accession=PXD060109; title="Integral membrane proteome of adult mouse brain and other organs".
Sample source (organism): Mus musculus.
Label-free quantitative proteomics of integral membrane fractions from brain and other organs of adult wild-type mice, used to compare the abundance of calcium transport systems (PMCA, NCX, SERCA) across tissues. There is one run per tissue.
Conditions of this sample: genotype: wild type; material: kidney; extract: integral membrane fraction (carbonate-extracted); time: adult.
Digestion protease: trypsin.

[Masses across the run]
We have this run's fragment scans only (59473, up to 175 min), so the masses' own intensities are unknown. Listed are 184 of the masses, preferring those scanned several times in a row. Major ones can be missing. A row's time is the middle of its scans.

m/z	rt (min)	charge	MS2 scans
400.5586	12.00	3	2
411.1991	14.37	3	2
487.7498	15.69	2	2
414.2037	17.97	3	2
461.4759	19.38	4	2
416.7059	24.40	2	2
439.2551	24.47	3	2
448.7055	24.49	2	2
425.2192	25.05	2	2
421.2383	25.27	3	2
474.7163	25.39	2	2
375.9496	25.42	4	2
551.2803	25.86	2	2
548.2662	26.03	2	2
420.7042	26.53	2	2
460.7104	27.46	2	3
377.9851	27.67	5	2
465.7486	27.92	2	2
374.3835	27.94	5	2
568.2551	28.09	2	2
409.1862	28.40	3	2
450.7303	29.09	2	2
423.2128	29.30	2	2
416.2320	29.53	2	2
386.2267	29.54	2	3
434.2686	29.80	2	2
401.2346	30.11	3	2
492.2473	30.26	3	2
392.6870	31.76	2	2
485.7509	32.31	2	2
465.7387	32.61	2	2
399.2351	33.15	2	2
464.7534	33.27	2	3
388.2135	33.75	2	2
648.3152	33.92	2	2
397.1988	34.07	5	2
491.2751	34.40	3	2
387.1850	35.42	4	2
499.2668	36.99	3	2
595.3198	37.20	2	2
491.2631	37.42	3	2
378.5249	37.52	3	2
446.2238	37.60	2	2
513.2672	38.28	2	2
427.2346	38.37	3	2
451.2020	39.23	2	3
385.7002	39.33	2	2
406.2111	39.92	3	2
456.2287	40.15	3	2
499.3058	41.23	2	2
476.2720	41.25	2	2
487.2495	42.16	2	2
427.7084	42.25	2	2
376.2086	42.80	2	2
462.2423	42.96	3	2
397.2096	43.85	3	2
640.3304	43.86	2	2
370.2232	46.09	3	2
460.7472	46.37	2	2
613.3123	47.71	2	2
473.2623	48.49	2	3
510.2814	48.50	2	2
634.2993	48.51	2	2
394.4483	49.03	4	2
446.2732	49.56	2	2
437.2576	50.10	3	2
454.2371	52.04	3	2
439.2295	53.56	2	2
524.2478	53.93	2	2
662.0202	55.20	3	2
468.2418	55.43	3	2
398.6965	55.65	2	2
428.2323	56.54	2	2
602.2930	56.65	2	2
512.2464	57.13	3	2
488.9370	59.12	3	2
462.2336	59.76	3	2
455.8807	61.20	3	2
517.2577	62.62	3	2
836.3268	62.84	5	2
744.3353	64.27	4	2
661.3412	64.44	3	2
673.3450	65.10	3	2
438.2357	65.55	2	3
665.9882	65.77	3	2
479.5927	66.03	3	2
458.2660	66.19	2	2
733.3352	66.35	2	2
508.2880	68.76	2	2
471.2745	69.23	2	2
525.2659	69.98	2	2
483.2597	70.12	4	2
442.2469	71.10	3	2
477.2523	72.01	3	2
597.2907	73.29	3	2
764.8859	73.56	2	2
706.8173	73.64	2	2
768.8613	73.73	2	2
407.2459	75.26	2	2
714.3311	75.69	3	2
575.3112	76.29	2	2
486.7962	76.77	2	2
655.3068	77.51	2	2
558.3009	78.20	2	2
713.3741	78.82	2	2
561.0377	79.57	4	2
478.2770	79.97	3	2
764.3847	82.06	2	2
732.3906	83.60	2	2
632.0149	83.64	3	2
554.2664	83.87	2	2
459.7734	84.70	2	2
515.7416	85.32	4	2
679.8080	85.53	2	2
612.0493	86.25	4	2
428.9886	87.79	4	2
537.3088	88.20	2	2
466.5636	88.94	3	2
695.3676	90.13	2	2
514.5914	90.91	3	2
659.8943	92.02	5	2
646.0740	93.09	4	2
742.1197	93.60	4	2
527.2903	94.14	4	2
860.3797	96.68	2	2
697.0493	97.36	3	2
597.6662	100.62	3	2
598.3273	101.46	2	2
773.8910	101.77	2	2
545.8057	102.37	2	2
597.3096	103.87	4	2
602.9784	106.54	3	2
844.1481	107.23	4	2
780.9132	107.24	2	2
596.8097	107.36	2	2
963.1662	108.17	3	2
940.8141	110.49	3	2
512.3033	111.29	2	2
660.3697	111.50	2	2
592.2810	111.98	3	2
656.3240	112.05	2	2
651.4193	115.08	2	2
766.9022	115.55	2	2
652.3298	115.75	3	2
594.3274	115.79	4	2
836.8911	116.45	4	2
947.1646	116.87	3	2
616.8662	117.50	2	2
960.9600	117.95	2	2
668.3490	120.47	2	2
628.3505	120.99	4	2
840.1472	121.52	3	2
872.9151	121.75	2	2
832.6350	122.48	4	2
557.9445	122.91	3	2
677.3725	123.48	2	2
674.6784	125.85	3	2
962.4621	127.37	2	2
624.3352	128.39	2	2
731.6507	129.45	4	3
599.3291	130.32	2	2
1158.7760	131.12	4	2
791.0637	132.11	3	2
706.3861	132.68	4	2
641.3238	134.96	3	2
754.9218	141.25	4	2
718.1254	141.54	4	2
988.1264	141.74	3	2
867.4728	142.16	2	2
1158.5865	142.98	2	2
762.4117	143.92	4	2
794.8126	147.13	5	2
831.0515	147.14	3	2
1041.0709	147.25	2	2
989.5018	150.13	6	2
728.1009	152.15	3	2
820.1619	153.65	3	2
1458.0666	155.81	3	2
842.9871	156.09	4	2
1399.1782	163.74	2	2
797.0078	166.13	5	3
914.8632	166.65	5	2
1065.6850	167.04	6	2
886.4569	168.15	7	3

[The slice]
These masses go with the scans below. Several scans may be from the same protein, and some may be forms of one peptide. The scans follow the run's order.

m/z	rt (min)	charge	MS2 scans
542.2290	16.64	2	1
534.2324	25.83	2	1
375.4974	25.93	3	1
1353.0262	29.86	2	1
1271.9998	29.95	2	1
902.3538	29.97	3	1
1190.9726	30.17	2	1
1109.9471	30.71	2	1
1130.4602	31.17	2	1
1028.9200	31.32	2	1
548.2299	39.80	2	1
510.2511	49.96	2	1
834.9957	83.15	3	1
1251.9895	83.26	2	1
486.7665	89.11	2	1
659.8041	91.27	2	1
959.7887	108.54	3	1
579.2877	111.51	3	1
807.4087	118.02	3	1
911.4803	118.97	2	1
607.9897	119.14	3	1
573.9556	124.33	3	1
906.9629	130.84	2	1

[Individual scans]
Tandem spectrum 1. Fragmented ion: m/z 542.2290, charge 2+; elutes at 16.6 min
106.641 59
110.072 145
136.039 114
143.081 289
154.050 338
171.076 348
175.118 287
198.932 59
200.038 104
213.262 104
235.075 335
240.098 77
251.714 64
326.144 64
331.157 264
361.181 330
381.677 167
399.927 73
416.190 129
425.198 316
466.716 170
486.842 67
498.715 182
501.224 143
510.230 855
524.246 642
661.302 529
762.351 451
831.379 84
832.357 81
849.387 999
First choice: SM(+15.99)STHYGER
Probability correct: 0.99
Lower-ranked matches: none
Fragment ions:
- 175.118: y1
- 361.181: y3
- 524.246: y4
- 661.302: y5
- 331.157: y5(2+)
- 762.351: y6
- 381.677: y6(2+)
- 849.387: y7
- 425.198: y7(2+)
- 498.715: y8(2+)
- 235.075: b2
- 831.379: y7-H2O
- 832.357: y7-NH3
- 416.190: y7-H2O(2+)
- 466.716: y8-CH4SO(2+)
- 171.076: b2-CH4SO
- 510.230: precursor-CH4SO(2+)
- 326.144: internal-STH
- 110.072: imm(H)

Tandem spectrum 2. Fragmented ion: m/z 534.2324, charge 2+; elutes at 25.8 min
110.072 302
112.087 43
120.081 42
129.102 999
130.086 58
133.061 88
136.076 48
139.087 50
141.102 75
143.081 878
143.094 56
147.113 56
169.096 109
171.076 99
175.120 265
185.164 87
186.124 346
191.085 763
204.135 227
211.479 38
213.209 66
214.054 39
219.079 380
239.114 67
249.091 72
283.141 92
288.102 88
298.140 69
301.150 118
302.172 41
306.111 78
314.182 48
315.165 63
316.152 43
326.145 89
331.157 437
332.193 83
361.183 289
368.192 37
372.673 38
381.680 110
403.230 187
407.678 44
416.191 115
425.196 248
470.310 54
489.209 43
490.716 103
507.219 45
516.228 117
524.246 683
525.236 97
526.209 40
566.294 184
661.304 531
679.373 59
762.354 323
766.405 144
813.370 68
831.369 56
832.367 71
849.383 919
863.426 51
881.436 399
Against scan 1, this peptide measures about 15.99 Da lighter. Recurring here: that scan's y3, y4, y5, y5(2+), y6, y6(2+), y7 and y7(2+). Moved by the same mass, divided by the ion's charge: that scan's b2 to 219.079, y8(2+) to 490.716.
First choice: SMSTHYGER
Probability correct: 0.99
Lower-ranked matches: none
Fragment ions:
- 175.120: y1
- 361.183: y3
- 524.246: y4
- 661.304: y5
- 331.157: y5(2+)
- 762.354: y6
- 381.680: y6(2+)
- 849.383: y7
- 425.196: y7(2+)
- 490.716: y8(2+)
- 219.079: b2
- 306.111: b3
- 507.219: y4-NH3
- 372.673: y6-H2O(2+)
- 831.369: y7-H2O
- 416.191: y7-H2O(2+)
- 288.102: b3-H2O
- 526.209: b5-H2O
- 191.085: a2
- 239.114: internal-TH
- 326.145: internal-STH
- 489.209: internal-STHY
- 110.072: imm(H)
- 112.087: imm(R-NH3)
- 136.076: imm(Y)

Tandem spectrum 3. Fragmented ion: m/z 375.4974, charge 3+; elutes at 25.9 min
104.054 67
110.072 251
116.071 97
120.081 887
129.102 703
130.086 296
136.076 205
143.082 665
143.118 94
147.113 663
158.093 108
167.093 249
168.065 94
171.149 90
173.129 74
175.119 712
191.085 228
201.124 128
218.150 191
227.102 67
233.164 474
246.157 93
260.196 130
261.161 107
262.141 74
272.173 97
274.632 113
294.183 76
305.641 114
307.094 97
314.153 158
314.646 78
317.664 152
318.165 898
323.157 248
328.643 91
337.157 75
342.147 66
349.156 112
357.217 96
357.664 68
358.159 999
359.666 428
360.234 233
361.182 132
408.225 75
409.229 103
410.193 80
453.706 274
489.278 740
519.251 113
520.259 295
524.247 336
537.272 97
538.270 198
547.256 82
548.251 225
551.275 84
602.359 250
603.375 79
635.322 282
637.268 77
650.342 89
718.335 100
Against scan 2, this peptide measures about 57.02 Da heavier. Shared peaks include scan 2's y1, y3 and y4. Moved by the same mass, divided by the ion's charge: that scan's y5 to 718.335, y5(2+) to 359.666, y6(2+) to 410.193, y7(2+) to 453.706.
First choice: SMSTH(+57.02)YGER
Probability correct: 0.75
Lower-ranked matches: none of these (prob. 0.25)
Fragment ions:
- 175.119: y1
- 361.182: y3
- 524.247: y4
- 718.335: y5
- 359.666: y5(2+)
- 410.193: y6(2+)
- 453.706: y7(2+)
- 158.093: y1-NH3
- 191.085: a2
- 104.054: imm(M)
- 110.072: imm(H)
- 136.076: imm(Y)

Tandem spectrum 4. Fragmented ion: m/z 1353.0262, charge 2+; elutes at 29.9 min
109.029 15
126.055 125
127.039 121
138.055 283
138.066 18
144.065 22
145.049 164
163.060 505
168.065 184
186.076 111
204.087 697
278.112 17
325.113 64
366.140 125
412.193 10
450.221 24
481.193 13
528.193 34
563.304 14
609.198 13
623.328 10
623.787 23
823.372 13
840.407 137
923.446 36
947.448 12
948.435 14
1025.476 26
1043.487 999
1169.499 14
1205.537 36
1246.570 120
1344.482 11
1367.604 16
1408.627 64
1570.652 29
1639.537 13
First choice: YN(+1864.63)ISSEK
Probability correct: 0.90
Lower-ranked matches: none
Fragment ions:
- 450.221: y4
- 563.304: y5
- 278.112: b2
- 138.055: HexNAc fragment oxonium
- 144.065: HexNAc fragment oxonium
- 168.065: HexNAc-2H2O oxonium
- 186.076: HexNAc-H2O oxonium
- 204.087: HexNAc oxonium
- 366.140: HexHexNAc oxonium
- 528.193: Hex2HexNAc oxonium
- 623.787: Y2(2+)
- 840.407: Y0
- 1043.487: Y1
- 1246.570: Y2
- 1408.627: Y3
- 1570.652: Y4

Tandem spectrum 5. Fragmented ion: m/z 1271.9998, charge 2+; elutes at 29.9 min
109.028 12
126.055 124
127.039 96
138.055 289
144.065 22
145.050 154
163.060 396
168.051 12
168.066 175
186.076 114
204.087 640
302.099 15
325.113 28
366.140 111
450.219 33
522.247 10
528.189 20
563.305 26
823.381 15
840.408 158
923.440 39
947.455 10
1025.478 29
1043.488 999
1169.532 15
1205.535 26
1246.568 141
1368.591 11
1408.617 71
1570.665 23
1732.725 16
First choice: YN(+1702.58)ISSEK
Probability correct: 0.90
Lower-ranked matches: none
Fragment ions:
- 450.219: y4
- 563.305: y5
- 138.055: HexNAc fragment oxonium
- 144.065: HexNAc fragment oxonium
- 168.066: HexNAc-2H2O oxonium
- 186.076: HexNAc-H2O oxonium
- 204.087: HexNAc oxonium
- 366.140: HexHexNAc oxonium
- 522.247: Y1(2+)
- 528.189: Hex2HexNAc oxonium
- 840.408: Y0
- 1043.488: Y1
- 1246.568: Y2
- 1408.617: Y3
- 1570.665: Y4
- 1732.725: Y5

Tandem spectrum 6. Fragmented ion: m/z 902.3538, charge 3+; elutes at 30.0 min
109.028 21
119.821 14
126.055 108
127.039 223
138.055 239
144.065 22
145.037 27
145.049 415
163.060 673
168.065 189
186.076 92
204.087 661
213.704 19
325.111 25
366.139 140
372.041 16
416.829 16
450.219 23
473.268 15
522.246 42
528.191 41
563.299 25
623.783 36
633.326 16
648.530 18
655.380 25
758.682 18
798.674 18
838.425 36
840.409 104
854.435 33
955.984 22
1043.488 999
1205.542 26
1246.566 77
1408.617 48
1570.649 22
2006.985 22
First choice: YN(+1864.63)ISSEK
Probability correct: 0.90
Lower-ranked matches: none
Fragment ions:
- 450.219: y4
- 563.299: y5
- 138.055: HexNAc fragment oxonium
- 144.065: HexNAc fragment oxonium
- 168.065: HexNAc-2H2O oxonium
- 186.076: HexNAc-H2O oxonium
- 204.087: HexNAc oxonium
- 366.139: HexHexNAc oxonium
- 522.246: Y1(2+)
- 528.191: Hex2HexNAc oxonium
- 623.783: Y2(2+)
- 840.409: Y0
- 1043.488: Y1
- 1246.566: Y2
- 1408.617: Y3
- 1570.649: Y4

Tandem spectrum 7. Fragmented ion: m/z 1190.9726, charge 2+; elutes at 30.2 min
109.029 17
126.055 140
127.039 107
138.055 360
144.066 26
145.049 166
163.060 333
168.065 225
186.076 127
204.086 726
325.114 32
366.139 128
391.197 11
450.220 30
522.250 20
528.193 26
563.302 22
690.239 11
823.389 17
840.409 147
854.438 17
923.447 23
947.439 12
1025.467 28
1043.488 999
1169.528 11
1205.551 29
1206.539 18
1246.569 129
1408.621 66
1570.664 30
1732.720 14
First choice: YN(+1540.53)ISSEK
Probability correct: 0.90
Lower-ranked matches: none
Fragment ions:
- 450.220: y4
- 563.302: y5
- 391.197: b3
- 138.055: HexNAc fragment oxonium
- 144.066: HexNAc fragment oxonium
- 168.065: HexNAc-2H2O oxonium
- 186.076: HexNAc-H2O oxonium
- 204.086: HexNAc oxonium
- 366.139: HexHexNAc oxonium
- 522.250: Y1(2+)
- 528.193: Hex2HexNAc oxonium
- 840.409: Y0
- 1043.488: Y1
- 1246.569: Y2
- 1408.621: Y3
- 1570.664: Y4
- 1732.720: Y5

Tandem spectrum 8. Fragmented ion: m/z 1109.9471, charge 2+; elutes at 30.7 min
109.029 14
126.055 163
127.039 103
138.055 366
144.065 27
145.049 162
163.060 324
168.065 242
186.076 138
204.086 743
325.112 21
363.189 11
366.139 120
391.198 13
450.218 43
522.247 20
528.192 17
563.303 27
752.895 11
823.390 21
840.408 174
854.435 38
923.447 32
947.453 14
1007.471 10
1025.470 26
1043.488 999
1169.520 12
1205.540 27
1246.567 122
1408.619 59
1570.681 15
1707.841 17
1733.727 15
First choice: YN(+1378.48)ISSEK
Probability correct: 0.90
Lower-ranked matches: none
Fragment ions:
- 363.189: y3
- 450.218: y4
- 563.303: y5
- 391.198: b3
- 138.055: HexNAc fragment oxonium
- 144.065: HexNAc fragment oxonium
- 168.065: HexNAc-2H2O oxonium
- 186.076: HexNAc-H2O oxonium
- 204.086: HexNAc oxonium
- 366.139: HexHexNAc oxonium
- 522.247: Y1(2+)
- 528.192: Hex2HexNAc oxonium
- 840.408: Y0
- 1043.488: Y1
- 1246.567: Y2
- 1408.619: Y3
- 1570.681: Y4

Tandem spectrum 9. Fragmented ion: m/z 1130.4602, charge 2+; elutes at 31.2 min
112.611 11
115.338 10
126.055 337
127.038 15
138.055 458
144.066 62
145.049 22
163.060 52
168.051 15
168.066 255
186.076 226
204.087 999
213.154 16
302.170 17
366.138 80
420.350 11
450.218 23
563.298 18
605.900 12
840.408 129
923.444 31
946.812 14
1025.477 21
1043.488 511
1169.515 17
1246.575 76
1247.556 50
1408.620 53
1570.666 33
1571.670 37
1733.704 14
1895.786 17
First choice: YN(+1419.50)ISSEK
Probability correct: 0.90
Lower-ranked matches: none
Fragment ions:
- 450.218: y4
- 563.298: y5
- 138.055: HexNAc fragment oxonium
- 144.066: HexNAc fragment oxonium
- 168.066: HexNAc-2H2O oxonium
- 186.076: HexNAc-H2O oxonium
- 204.087: HexNAc oxonium
- 366.138: HexHexNAc oxonium
- 840.408: Y0
- 1043.488: Y1
- 1246.575: Y2
- 1408.620: Y3
- 1570.666: Y4
- 1571.670: Y4 isotope

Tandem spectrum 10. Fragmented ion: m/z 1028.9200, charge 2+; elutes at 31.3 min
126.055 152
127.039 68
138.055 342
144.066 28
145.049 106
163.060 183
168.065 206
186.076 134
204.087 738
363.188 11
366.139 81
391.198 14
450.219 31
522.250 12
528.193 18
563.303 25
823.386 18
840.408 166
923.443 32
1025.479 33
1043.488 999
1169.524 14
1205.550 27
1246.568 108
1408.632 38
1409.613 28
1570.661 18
First choice: YN(+1216.42)ISSEK
Probability correct: 0.90
Lower-ranked matches: none
Fragment ions:
- 363.188: y3
- 450.219: y4
- 563.303: y5
- 391.198: b3
- 138.055: HexNAc fragment oxonium
- 144.066: HexNAc fragment oxonium
- 168.065: HexNAc-2H2O oxonium
- 186.076: HexNAc-H2O oxonium
- 204.087: HexNAc oxonium
- 366.139: HexHexNAc oxonium
- 522.250: Y1(2+)
- 528.193: Hex2HexNAc oxonium
- 840.408: Y0
- 1043.488: Y1
- 1246.568: Y2
- 1408.632: Y3
- 1570.661: Y4

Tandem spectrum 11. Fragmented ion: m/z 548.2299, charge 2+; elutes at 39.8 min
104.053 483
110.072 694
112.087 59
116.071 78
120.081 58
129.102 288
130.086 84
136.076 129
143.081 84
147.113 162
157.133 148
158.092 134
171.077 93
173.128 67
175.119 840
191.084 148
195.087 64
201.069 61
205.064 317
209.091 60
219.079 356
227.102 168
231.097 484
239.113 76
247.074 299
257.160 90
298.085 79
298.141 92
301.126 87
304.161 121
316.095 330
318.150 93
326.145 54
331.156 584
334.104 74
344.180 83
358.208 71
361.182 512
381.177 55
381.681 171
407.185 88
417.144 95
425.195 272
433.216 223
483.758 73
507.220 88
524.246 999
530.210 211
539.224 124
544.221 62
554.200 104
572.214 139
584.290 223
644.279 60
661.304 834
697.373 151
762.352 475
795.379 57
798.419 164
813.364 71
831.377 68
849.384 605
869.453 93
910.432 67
Against scan 2, the neutral mass is about 28.00 Da heavier. The peaks in common include scan 2's y3, y4, y5, y5(2+), y6, y6(2+), y7 and y7(2+). Shifted by that mass: scan 2's b2 to 247.074, b3 to 334.104.
First choice: (+27.99)-SMSTHYGER
Probability correct: 0.90
Lower-ranked matches: none
Fragment ions:
- 175.119: y1
- 304.161: y2
- 361.182: y3
- 524.246: y4
- 661.304: y5
- 331.156: y5(2+)
- 762.352: y6
- 381.681: y6(2+)
- 849.384: y7
- 425.195: y7(2+)
- 247.074: b2
- 334.104: b3
- 572.214: b5
- 158.092: y1-NH3
- 507.220: y4-NH3
- 644.279: y5-NH3
- 831.377: y7-H2O
- 316.095: b3-H2O
- 417.144: b4-H2O
- 554.200: b5-H2O
- 219.079: a2
- 544.221: a5
- 539.224: precursor-H2O(2+)
- 239.113: internal-TH
- 326.145: internal-STH
- 104.053: imm(M)
- 110.072: imm(H)
- 112.087: imm(R-NH3)
- 136.076: imm(Y)

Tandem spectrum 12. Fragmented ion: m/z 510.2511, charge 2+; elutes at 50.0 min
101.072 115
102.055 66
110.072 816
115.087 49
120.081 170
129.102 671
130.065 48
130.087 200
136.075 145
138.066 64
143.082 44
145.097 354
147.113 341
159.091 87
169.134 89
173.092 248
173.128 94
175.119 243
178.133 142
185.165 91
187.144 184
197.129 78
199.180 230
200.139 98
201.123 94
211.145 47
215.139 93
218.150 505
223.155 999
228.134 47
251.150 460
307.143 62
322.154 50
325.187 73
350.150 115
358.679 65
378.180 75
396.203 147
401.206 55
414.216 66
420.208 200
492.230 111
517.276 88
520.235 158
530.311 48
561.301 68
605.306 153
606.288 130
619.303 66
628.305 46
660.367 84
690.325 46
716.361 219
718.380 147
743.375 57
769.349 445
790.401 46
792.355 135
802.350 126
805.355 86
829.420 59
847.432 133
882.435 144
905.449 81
First choice: HIYWSDAK
Probability correct: 0.99
Lower-ranked matches: none
Fragment ions:
- 147.113: y1
- 218.150: y2
- 420.208: y4
- 606.288: y5
- 769.349: y6
- 882.435: y7
- 251.150: b2
- 414.216: b3
- 802.350: b6
- 129.102: y1-H2O
- 130.087: y1-NH3
- 200.139: y2-H2O
- 201.123: y2-NH3
- 396.203: b3-H2O
- 223.155: a2
- 322.154: internal-YW-CO
- 350.150: internal-YW
- 110.072: imm(H)
- 136.075: imm(Y)
- 159.091: imm(W)

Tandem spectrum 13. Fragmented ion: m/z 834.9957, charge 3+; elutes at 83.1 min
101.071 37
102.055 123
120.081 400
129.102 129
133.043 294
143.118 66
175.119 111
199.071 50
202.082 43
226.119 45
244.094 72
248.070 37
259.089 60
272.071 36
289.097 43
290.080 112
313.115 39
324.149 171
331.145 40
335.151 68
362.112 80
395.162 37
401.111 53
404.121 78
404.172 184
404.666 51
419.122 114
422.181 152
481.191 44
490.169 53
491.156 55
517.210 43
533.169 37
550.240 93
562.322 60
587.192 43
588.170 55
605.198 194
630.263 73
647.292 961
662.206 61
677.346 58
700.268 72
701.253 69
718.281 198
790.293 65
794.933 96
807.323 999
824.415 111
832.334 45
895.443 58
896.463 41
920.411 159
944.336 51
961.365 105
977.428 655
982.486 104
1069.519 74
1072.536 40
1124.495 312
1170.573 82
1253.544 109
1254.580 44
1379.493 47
First choice: NSC(+57.02)QDINEC(+57.02)EEFGIC(+57.02)PQSC(+57.02)R
Probability correct: 0.99
Lower-ranked matches: none
Fragment ions:
- 175.119: y1
- 335.151: y2
- 422.181: y3
- 550.240: y4
- 647.292: y5
- 324.149: y5(2+)
- 807.323: y6
- 920.411: y7
- 977.428: y8
- 1124.495: y9
- 1253.544: y10
- 202.082: b2
- 362.112: b3
- 490.169: b4
- 605.198: b5
- 718.281: b6
- 961.365: b8
- 1379.493: b11
- 404.172: y3-H2O
- 630.263: y5-NH3
- 790.293: y6-NH3
- 395.162: y6-H2O(2+)
- 587.192: b5-H2O
- 588.170: b5-NH3
- 700.268: b6-H2O
- 701.253: b6-NH3
- 944.336: b8-NH3
- 226.119: internal-PQ
- 244.094: internal-QD
- 248.070: internal-SC(+57.02)
- 272.071: internal-EC(+57.02)-H2O
- 289.097: internal-C(+57.02)Q
- 290.080: internal-EC(+57.02)
- 331.145: internal-GIC(+57.02)
- 401.111: internal-EC(+57.02)E-H2O
- 404.121: internal-C(+57.02)QD
- 419.122: internal-EC(+57.02)E
- 491.156: internal-SC(+57.02)QD
- 517.210: internal-C(+57.02)QDI
- 533.169: internal-NEC(+57.02)E
- 101.071: imm(Q)
- 102.055: imm(E)
- 120.081: imm(F)
- 133.043: imm(C(cam))

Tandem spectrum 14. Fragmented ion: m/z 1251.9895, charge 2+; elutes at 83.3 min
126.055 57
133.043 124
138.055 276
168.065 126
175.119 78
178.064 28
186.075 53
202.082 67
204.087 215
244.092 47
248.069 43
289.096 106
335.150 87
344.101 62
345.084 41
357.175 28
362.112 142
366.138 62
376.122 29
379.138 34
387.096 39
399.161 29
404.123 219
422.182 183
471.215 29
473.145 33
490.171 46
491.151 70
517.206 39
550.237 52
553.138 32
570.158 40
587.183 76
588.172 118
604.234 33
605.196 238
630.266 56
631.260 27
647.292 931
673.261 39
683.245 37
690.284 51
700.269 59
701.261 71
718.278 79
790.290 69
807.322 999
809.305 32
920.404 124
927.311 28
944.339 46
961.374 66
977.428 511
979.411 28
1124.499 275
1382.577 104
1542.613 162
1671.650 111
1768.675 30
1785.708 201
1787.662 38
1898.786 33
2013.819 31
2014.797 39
Same neutral mass as scan 13, at another charge and at about the same time. Shared peaks include scan 13's y2, y3, y4, y5, y6, y7, y8 and y9.
First choice: NSC(+57.02)QDINEC(+57.02)EEFGIC(+57.02)PQSC(+57.02)R
Probability correct: 0.99
Lower-ranked matches: none
Fragment ions:
- 175.119: y1
- 335.150: y2
- 422.182: y3
- 550.237: y4
- 647.292: y5
- 807.322: y6
- 920.404: y7
- 977.428: y8
- 1124.499: y9
- 1382.577: y11
- 1542.613: y12
- 1671.650: y13
- 1785.708: y14
- 1898.786: y15
- 2013.819: y16
- 202.082: b2
- 362.112: b3
- 490.171: b4
- 605.196: b5
- 718.278: b6
- 961.374: b8
- 630.266: y5-NH3
- 790.290: y6-NH3
- 1768.675: y14-NH3
- 344.101: b3-H2O
- 345.084: b3-NH3
- 473.145: b4-NH3
- 587.183: b5-H2O
- 588.172: b5-NH3
- 700.269: b6-H2O
- 701.261: b6-NH3
- 944.339: b8-NH3
- 690.284: a6
- 244.092: internal-QD
- 248.069: internal-SC(+57.02)
- 289.096: internal-C(+57.02)Q
- 357.175: internal-QDI
- 404.123: internal-C(+57.02)QD
- 491.151: internal-SC(+57.02)QD
- 517.206: internal-C(+57.02)QDI
- 133.043: imm(C(cam))

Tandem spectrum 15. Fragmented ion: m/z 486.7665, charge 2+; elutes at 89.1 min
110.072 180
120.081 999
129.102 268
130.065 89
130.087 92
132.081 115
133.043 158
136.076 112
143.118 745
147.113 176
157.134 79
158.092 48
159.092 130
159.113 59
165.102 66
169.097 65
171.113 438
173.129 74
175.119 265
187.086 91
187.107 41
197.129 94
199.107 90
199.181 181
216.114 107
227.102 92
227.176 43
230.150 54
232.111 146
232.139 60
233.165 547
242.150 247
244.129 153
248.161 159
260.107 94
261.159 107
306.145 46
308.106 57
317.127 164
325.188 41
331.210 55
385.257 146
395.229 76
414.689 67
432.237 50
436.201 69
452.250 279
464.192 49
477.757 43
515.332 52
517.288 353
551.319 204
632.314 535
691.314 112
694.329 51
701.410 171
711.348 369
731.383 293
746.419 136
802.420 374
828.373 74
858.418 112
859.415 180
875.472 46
First choice: GLAVDWVGR
Probability correct: 0.99
Lower-ranked matches: none
Fragment ions:
- 175.119: y1
- 232.139: y2
- 331.210: y3
- 517.288: y4
- 632.314: y5
- 731.383: y6
- 802.420: y7
- 171.113: b2
- 242.150: b3
- 158.092: y1-NH3
- 143.118: a2
- 477.757: precursor-H2O(2+)
- 159.092: imm(W)

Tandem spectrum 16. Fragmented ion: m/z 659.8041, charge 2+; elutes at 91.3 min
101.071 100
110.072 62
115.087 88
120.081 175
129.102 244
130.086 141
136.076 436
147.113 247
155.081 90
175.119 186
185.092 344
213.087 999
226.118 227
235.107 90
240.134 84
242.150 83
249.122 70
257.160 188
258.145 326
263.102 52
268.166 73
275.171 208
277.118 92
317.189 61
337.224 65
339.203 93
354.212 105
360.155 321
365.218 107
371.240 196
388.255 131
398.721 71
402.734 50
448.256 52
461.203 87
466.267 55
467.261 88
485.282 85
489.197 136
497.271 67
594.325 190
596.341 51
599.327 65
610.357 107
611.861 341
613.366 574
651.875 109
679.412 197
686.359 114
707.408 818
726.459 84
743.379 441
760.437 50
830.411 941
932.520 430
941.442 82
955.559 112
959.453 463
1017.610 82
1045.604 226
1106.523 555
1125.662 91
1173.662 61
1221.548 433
First choice: PDFESGSNNPVR
Probability correct: 0.99
Lower-ranked matches: none
Fragment ions:
- 175.119: y1
- 371.240: y3
- 485.282: y4
- 599.327: y5
- 686.359: y6
- 743.379: y7
- 830.411: y8
- 959.453: y9
- 1106.523: y10
- 1221.548: y11
- 213.087: b2
- 360.155: b3
- 489.197: b4
- 257.160: y2-NH3
- 354.212: y3-NH3
- 941.442: y9-H2O
- 185.092: a2
- 461.203: a4
- 235.107: internal-DF-CO
- 249.122: internal-FE-CO
- 263.102: internal-DF
- 277.118: internal-FE
- 120.081: imm(F)

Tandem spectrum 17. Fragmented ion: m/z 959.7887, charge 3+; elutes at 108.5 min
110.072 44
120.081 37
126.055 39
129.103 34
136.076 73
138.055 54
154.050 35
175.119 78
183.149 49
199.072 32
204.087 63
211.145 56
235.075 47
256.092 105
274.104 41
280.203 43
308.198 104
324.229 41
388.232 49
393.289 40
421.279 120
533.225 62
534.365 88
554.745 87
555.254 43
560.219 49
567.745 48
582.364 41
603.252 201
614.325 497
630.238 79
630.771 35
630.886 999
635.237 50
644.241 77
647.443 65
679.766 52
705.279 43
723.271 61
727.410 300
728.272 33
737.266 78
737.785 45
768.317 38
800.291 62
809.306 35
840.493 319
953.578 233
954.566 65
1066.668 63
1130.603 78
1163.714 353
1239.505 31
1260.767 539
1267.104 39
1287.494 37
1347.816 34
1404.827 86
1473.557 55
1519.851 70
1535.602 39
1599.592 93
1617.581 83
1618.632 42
First choice: SM(+15.99)STHYGERC(+47.98)AADGSPPLLLLPENVR
Probability correct: 0.85
Lower-ranked matches: none of these (prob. 0.15)
Fragment ions:
- 175.119: y1
- 388.232: y3
- 614.325: y5
- 727.410: y6
- 840.493: y7
- 953.578: y8
- 1066.668: y9
- 1163.714: y10
- 582.364: y10(2+)
- 1260.767: y11
- 630.886: y11(2+)
- 1347.816: y12
- 1404.827: y13
- 1519.851: y14
- 235.075: b2
- 560.219: b5
- 723.271: b6
- 533.225: b9(2+)
- 1287.494: b11
- 644.241: b11(2+)
- 679.766: b12(2+)
- 1473.557: b13
- 737.266: b13(2+)
- 1617.581: b15
- 809.306: b15(2+)
- 705.279: b6-H2O
- 635.237: b11-H2O(2+)
- 728.272: b13-H2O(2+)
- 1599.592: b15-H2O
- 800.291: b15-H2O(2+)
- 183.149: internal-PL-CO
- 211.145: internal-PL
- 308.198: internal-PPL
- 324.229: internal-PLL
- 421.279: internal-PPLL
- 534.365: internal-PPLLL
- 110.072: imm(H)
- 136.076: imm(Y)

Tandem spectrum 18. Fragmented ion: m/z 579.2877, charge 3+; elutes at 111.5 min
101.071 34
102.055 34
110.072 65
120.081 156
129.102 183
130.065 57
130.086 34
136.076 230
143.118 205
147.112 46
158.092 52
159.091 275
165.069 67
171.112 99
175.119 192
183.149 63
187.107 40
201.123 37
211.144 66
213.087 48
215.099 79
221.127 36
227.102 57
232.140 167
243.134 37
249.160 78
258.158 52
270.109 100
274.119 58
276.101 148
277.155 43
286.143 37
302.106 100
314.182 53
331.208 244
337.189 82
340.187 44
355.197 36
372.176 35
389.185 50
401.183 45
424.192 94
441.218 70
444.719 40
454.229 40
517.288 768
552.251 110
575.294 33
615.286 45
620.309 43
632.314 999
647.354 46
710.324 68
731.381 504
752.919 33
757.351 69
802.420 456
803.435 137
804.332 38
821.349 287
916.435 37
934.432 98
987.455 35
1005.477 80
Relative to scan 15, the neutral mass is about 763.32 Da heavier. Shared peaks include scan 15's y1, y2, y3, y4, y5, y6 and y7. Shifted by that mass: that scan's b2 to 934.432 (b8 here), b3 to 1005.477 (b9 here).
First choice: YLM(+15.99)QPDGLAVDWVGR
Probability correct: 0.99
Lower-ranked matches: none
Fragment ions:
- 175.119: y1
- 232.140: y2
- 331.208: y3
- 517.288: y4
- 632.314: y5
- 731.381: y6
- 802.420: y7
- 277.155: b2
- 424.192: b3
- 552.251: b4
- 821.349: b7
- 934.432: b8
- 1005.477: b9
- 158.092: y1-NH3
- 314.182: y3-NH3
- 615.286: y5-NH3
- 757.351: b7-CH4SO
- 987.455: b9-H2O
- 249.160: a2
- 143.118: internal-GL-CO
- 171.112: internal-GL
- 213.087: internal-PD
- 270.109: internal-PDG
- 276.101: internal-M(+15.99)Q
- 389.185: internal-LM(+15.99)Q
- 401.183: internal-VDW
- 454.229: internal-PDGLA
- 101.071: imm(Q)
- 136.076: imm(Y)
- 159.091: imm(W)

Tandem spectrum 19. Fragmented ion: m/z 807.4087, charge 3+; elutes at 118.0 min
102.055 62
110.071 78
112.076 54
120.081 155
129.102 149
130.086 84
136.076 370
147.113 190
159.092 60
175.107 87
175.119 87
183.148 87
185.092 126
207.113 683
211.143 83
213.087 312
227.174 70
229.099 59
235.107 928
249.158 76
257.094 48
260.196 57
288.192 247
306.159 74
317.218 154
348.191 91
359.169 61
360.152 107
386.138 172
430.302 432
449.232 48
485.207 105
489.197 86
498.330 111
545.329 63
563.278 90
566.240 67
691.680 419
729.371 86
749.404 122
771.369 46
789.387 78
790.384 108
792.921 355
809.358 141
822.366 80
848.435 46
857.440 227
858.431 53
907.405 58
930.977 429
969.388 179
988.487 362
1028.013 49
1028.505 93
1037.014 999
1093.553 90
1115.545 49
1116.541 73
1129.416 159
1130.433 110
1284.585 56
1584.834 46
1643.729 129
First choice: AYLPDFESGSNNPVREVDLGLK
Probability correct: 0.99
Lower-ranked matches: none
Fragment ions:
- 147.113: y1
- 260.196: y2
- 317.218: y3
- 430.302: y4
- 545.329: y5
- 749.404: y14(2+)
- 1584.834: y15
- 792.921: y15(2+)
- 857.440: y16(2+)
- 930.977: y17(2+)
- 988.487: y18(2+)
- 1037.014: y19(2+)
- 691.680: y19(3+)
- 1093.553: y20(2+)
- 729.371: y20(3+)
- 235.107: b2
- 348.191: b3
- 129.102: y1-H2O
- 130.086: y1-NH3
- 848.435: y16-H2O(2+)
- 1028.013: y19-H2O(2+)
- 1028.505: y19-NH3(2+)
- 207.113: a2
- 183.148: internal-LP-CO
- 185.092: internal-PD-CO
- 211.143: internal-LP
- 213.087: internal-PD
- 360.152: internal-PDF
- 489.197: internal-PDFE
- 102.055: imm(E)
- 120.081: imm(F)
- 136.076: imm(Y)

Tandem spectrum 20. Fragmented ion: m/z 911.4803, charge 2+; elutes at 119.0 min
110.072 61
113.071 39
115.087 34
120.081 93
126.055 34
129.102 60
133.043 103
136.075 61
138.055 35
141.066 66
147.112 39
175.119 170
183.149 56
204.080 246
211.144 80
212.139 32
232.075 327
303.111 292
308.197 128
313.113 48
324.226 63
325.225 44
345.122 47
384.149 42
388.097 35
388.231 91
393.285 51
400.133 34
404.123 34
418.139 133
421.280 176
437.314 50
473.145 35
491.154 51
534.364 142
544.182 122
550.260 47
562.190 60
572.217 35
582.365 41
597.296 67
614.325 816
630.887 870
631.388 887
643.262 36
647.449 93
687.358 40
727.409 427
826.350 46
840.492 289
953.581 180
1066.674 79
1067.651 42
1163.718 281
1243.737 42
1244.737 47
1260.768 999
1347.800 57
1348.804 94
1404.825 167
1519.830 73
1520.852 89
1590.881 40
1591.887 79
Relative to scan 17, this peptide measures about 1055.40 Da lighter. The peaks in common include that scan's y9, y10, y10(2+), y11, y11(2+), y12, y13 and y14. Shifted by that mass: that scan's b15 to 562.190 (b6 here).
First choice: C(+57.02)AADGSPPLLLLPENVR
Probability correct: 0.99
Lower-ranked matches: none
Fragment ions:
- 175.119: y1
- 388.231: y3
- 614.325: y5
- 727.409: y6
- 840.492: y7
- 953.581: y8
- 1066.674: y9
- 1163.718: y10
- 582.365: y10(2+)
- 1260.768: y11
- 630.887: y11(2+)
- 1347.800: y12
- 1404.825: y13
- 1519.830: y14
- 1590.881: y15
- 232.075: b2
- 303.111: b3
- 418.139: b4
- 562.190: b6
- 597.296: y5-NH3
- 1243.737: y11-NH3
- 400.133: b4-H2O
- 544.182: b6-H2O
- 133.043: a1
- 204.080: a2
- 183.149: internal-PL-CO
- 211.144: internal-PL
- 308.197: internal-PPL
- 324.226: internal-PLL
- 421.280: internal-PPLL
- 437.314: internal-PLLL
- 534.364: internal-PPLLL
- 647.449: internal-PPLLLL
- 631.388: y11(2+) isotope
- 1244.737: y11-NH3 isotope
- 1348.804: y12 isotope

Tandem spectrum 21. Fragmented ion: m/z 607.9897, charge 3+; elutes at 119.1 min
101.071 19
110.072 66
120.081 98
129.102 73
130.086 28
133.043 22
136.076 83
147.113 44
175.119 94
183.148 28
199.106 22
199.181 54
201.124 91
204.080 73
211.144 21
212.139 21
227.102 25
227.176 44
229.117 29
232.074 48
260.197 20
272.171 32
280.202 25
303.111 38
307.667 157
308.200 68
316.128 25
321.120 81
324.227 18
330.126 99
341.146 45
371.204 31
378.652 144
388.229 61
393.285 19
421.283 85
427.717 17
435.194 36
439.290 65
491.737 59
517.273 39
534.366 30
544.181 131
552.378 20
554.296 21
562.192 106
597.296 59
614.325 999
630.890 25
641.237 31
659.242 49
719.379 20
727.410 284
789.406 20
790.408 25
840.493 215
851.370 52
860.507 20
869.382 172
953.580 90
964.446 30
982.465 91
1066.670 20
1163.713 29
Same neutral mass as scan 20, at another charge and at about the same time. Recurring here: scan 20's y3, y5, y6, y7, y8, y9, y10 and y11(2+).
First choice: C(+57.02)AADGSPPLLLLPENVR
Probability correct: 0.99
Lower-ranked matches: none
Fragment ions:
- 175.119: y1
- 388.229: y3
- 517.273: y4
- 614.325: y5
- 307.667: y5(2+)
- 727.410: y6
- 840.493: y7
- 953.580: y8
- 1066.670: y9
- 1163.713: y10
- 630.890: y11(2+)
- 232.074: b2
- 303.111: b3
- 562.192: b6
- 659.242: b7
- 869.382: b9
- 982.465: b10
- 371.204: y3-NH3
- 597.296: y5-NH3
- 544.181: b6-H2O
- 641.237: b7-H2O
- 851.370: b9-H2O
- 133.043: a1
- 204.080: a2
- 183.148: internal-PL-CO
- 199.106: internal-PE-CO
- 199.181: internal-LL-CO
- 211.144: internal-PL
- 227.102: internal-PE
- 227.176: internal-LL
- 324.227: internal-PLL
- 341.146: internal-PEN
- 421.283: internal-PPLL
- 534.366: internal-PPLLL

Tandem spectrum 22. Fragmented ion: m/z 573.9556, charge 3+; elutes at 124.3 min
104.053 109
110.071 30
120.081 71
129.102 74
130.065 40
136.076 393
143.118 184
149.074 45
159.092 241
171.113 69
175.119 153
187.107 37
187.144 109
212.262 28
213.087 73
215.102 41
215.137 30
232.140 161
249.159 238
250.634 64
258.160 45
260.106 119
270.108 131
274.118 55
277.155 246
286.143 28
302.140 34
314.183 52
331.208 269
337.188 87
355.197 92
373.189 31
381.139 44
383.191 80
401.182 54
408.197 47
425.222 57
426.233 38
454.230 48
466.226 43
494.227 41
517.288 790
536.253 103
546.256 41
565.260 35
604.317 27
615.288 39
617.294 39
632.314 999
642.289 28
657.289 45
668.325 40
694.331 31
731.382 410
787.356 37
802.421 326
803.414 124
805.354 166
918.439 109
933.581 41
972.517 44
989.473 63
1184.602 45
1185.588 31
Relative to scan 18, the neutral mass is about 16.00 Da lighter. Shared peaks include that scan's b2, y1, y2, y3, y4, y5, y6 and y7. Moved by the same mass: scan 18's b3 to 408.197, b4 to 536.253, b7 to 805.354, b8 to 918.439, b9 to 989.473.
First choice: YLMQPDGLAVDWVGR
Probability correct: 0.99
Lower-ranked matches: none
Fragment ions:
- 175.119: y1
- 232.140: y2
- 331.208: y3
- 517.288: y4
- 632.314: y5
- 731.382: y6
- 802.421: y7
- 972.517: y9
- 1184.602: y11
- 277.155: b2
- 408.197: b3
- 536.253: b4
- 805.354: b7
- 918.439: b8
- 989.473: b9
- 314.183: y3-NH3
- 250.634: y4-NH3(2+)
- 249.159: a2
- 143.118: internal-GL-CO
- 171.113: internal-GL
- 187.107: internal-VD-CO
- 213.087: internal-PD
- 215.102: internal-VD
- 260.106: internal-MQ
- 270.108: internal-PDG
- 373.189: internal-LMQ
- 383.191: internal-PDGL
- 401.182: internal-VDW
- 454.230: internal-PDGLA
- 104.053: imm(M)
- 136.076: imm(Y)
- 159.092: imm(W)

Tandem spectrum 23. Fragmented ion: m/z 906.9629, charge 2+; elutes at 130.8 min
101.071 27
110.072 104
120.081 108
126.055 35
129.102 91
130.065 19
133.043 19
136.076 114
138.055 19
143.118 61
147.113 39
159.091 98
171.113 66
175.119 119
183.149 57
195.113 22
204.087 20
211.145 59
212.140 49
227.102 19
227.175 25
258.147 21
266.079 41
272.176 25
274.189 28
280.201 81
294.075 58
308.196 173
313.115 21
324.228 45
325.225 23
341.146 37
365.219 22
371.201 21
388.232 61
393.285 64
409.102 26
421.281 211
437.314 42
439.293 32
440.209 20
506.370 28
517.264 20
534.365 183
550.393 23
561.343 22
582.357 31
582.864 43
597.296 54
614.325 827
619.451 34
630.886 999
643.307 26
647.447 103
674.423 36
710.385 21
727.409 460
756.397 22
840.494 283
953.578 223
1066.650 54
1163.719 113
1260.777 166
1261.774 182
Against scan 20, the neutral mass is about 9.03 Da lighter. Recurring here: scan 20's y6, y7, y8, y9, y10, y10(2+), y11 and y11(2+). Moved by the same mass: scan 20's b3 to 294.075, b4 to 409.102.
First choice: C(+47.98)AADGSPPLLLLPENVR
Probability correct: 0.85
Lower-ranked matches: none of these (prob. 0.15)
Fragment ions:
- 175.119: y1
- 274.189: y2
- 388.232: y3
- 614.325: y5
- 727.409: y6
- 840.494: y7
- 953.578: y8
- 1066.650: y9
- 1163.719: y10
- 582.357: y10(2+)
- 1260.777: y11
- 630.886: y11(2+)
- 294.075: b3
- 409.102: b4
- 371.201: y3-NH3
- 597.296: y5-NH3
- 710.385: y6-NH3
- 266.079: a3
- 183.149: internal-PL-CO
- 195.113: internal-PP
- 211.145: internal-PL
- 227.102: internal-PE
- 227.175: internal-LL
- 308.196: internal-PPL
- 324.228: internal-PLL
- 341.146: internal-PEN
- 421.281: internal-PPLL
- 437.314: internal-PLLL
- 534.365: internal-PPLLL
- 550.393: internal-PLLLL
- 647.447: internal-PPLLLL
- 582.864: y10(2+) isotope
- 1261.774: y11 isotope

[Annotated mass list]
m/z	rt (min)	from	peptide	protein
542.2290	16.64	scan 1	SM(+15.99)STHYGER	Lrp2
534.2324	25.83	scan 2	SMSTHYGER	Lrp2
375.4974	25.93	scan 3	SMSTH(+57.02)YGER (uncertain)	Lrp2, if the peptide is right
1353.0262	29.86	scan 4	YN(+1864.63)ISSEK	Lrp2
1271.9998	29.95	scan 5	YN(+1702.58)ISSEK	Lrp2
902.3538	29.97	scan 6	YN(+1864.63)ISSEK	Lrp2
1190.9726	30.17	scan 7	YN(+1540.53)ISSEK	Lrp2
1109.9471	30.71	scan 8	YN(+1378.48)ISSEK	Lrp2
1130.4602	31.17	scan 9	YN(+1419.50)ISSEK	Lrp2
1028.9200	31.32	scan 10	YN(+1216.42)ISSEK	Lrp2
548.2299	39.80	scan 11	(+27.99)-SMSTHYGER	Lrp2
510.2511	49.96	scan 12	HIYWSDAK	Lrp2
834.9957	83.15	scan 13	NSC(+57.02)QDINEC(+57.02)EEFGIC(+57.02)PQSC(+57.02)R	Lrp2
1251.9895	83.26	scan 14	NSC(+57.02)QDINEC(+57.02)EEFGIC(+57.02)PQSC(+57.02)R	Lrp2
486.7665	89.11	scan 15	GLAVDWVGR	Lrp2
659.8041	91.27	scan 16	PDFESGSNNPVR	Lrp2
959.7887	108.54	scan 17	SM(+15.99)STHYGERC(+47.98)AADGSPPLLLLPENVR	Lrp2
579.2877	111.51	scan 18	YLM(+15.99)QPDGLAVDWVGR	Lrp2
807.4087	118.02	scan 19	AYLPDFESGSNNPVREVDLGLK	Lrp2
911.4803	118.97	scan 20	C(+57.02)AADGSPPLLLLPENVR	Lrp2
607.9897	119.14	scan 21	C(+57.02)AADGSPPLLLLPENVR	Lrp2
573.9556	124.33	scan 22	YLMQPDGLAVDWVGR	Lrp2
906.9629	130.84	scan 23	C(+47.98)AADGSPPLLLLPENVR	Lrp2

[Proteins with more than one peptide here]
- Scans 1, 2, 4, 5, 6, 7, 8, 9, 10, 11, 12, 13, 14, 15, 16, 17, 18, 19, 20, 21, 22 and 23: 10 peptides of Low-density lipoprotein receptor-related protein 2 (Lrp2, A2ARV4). These scans cover residues 4005-4024, 4040-4065, 4069-4075 and 4120-4164 of its 4660 residues. Scan 3 may belong here too.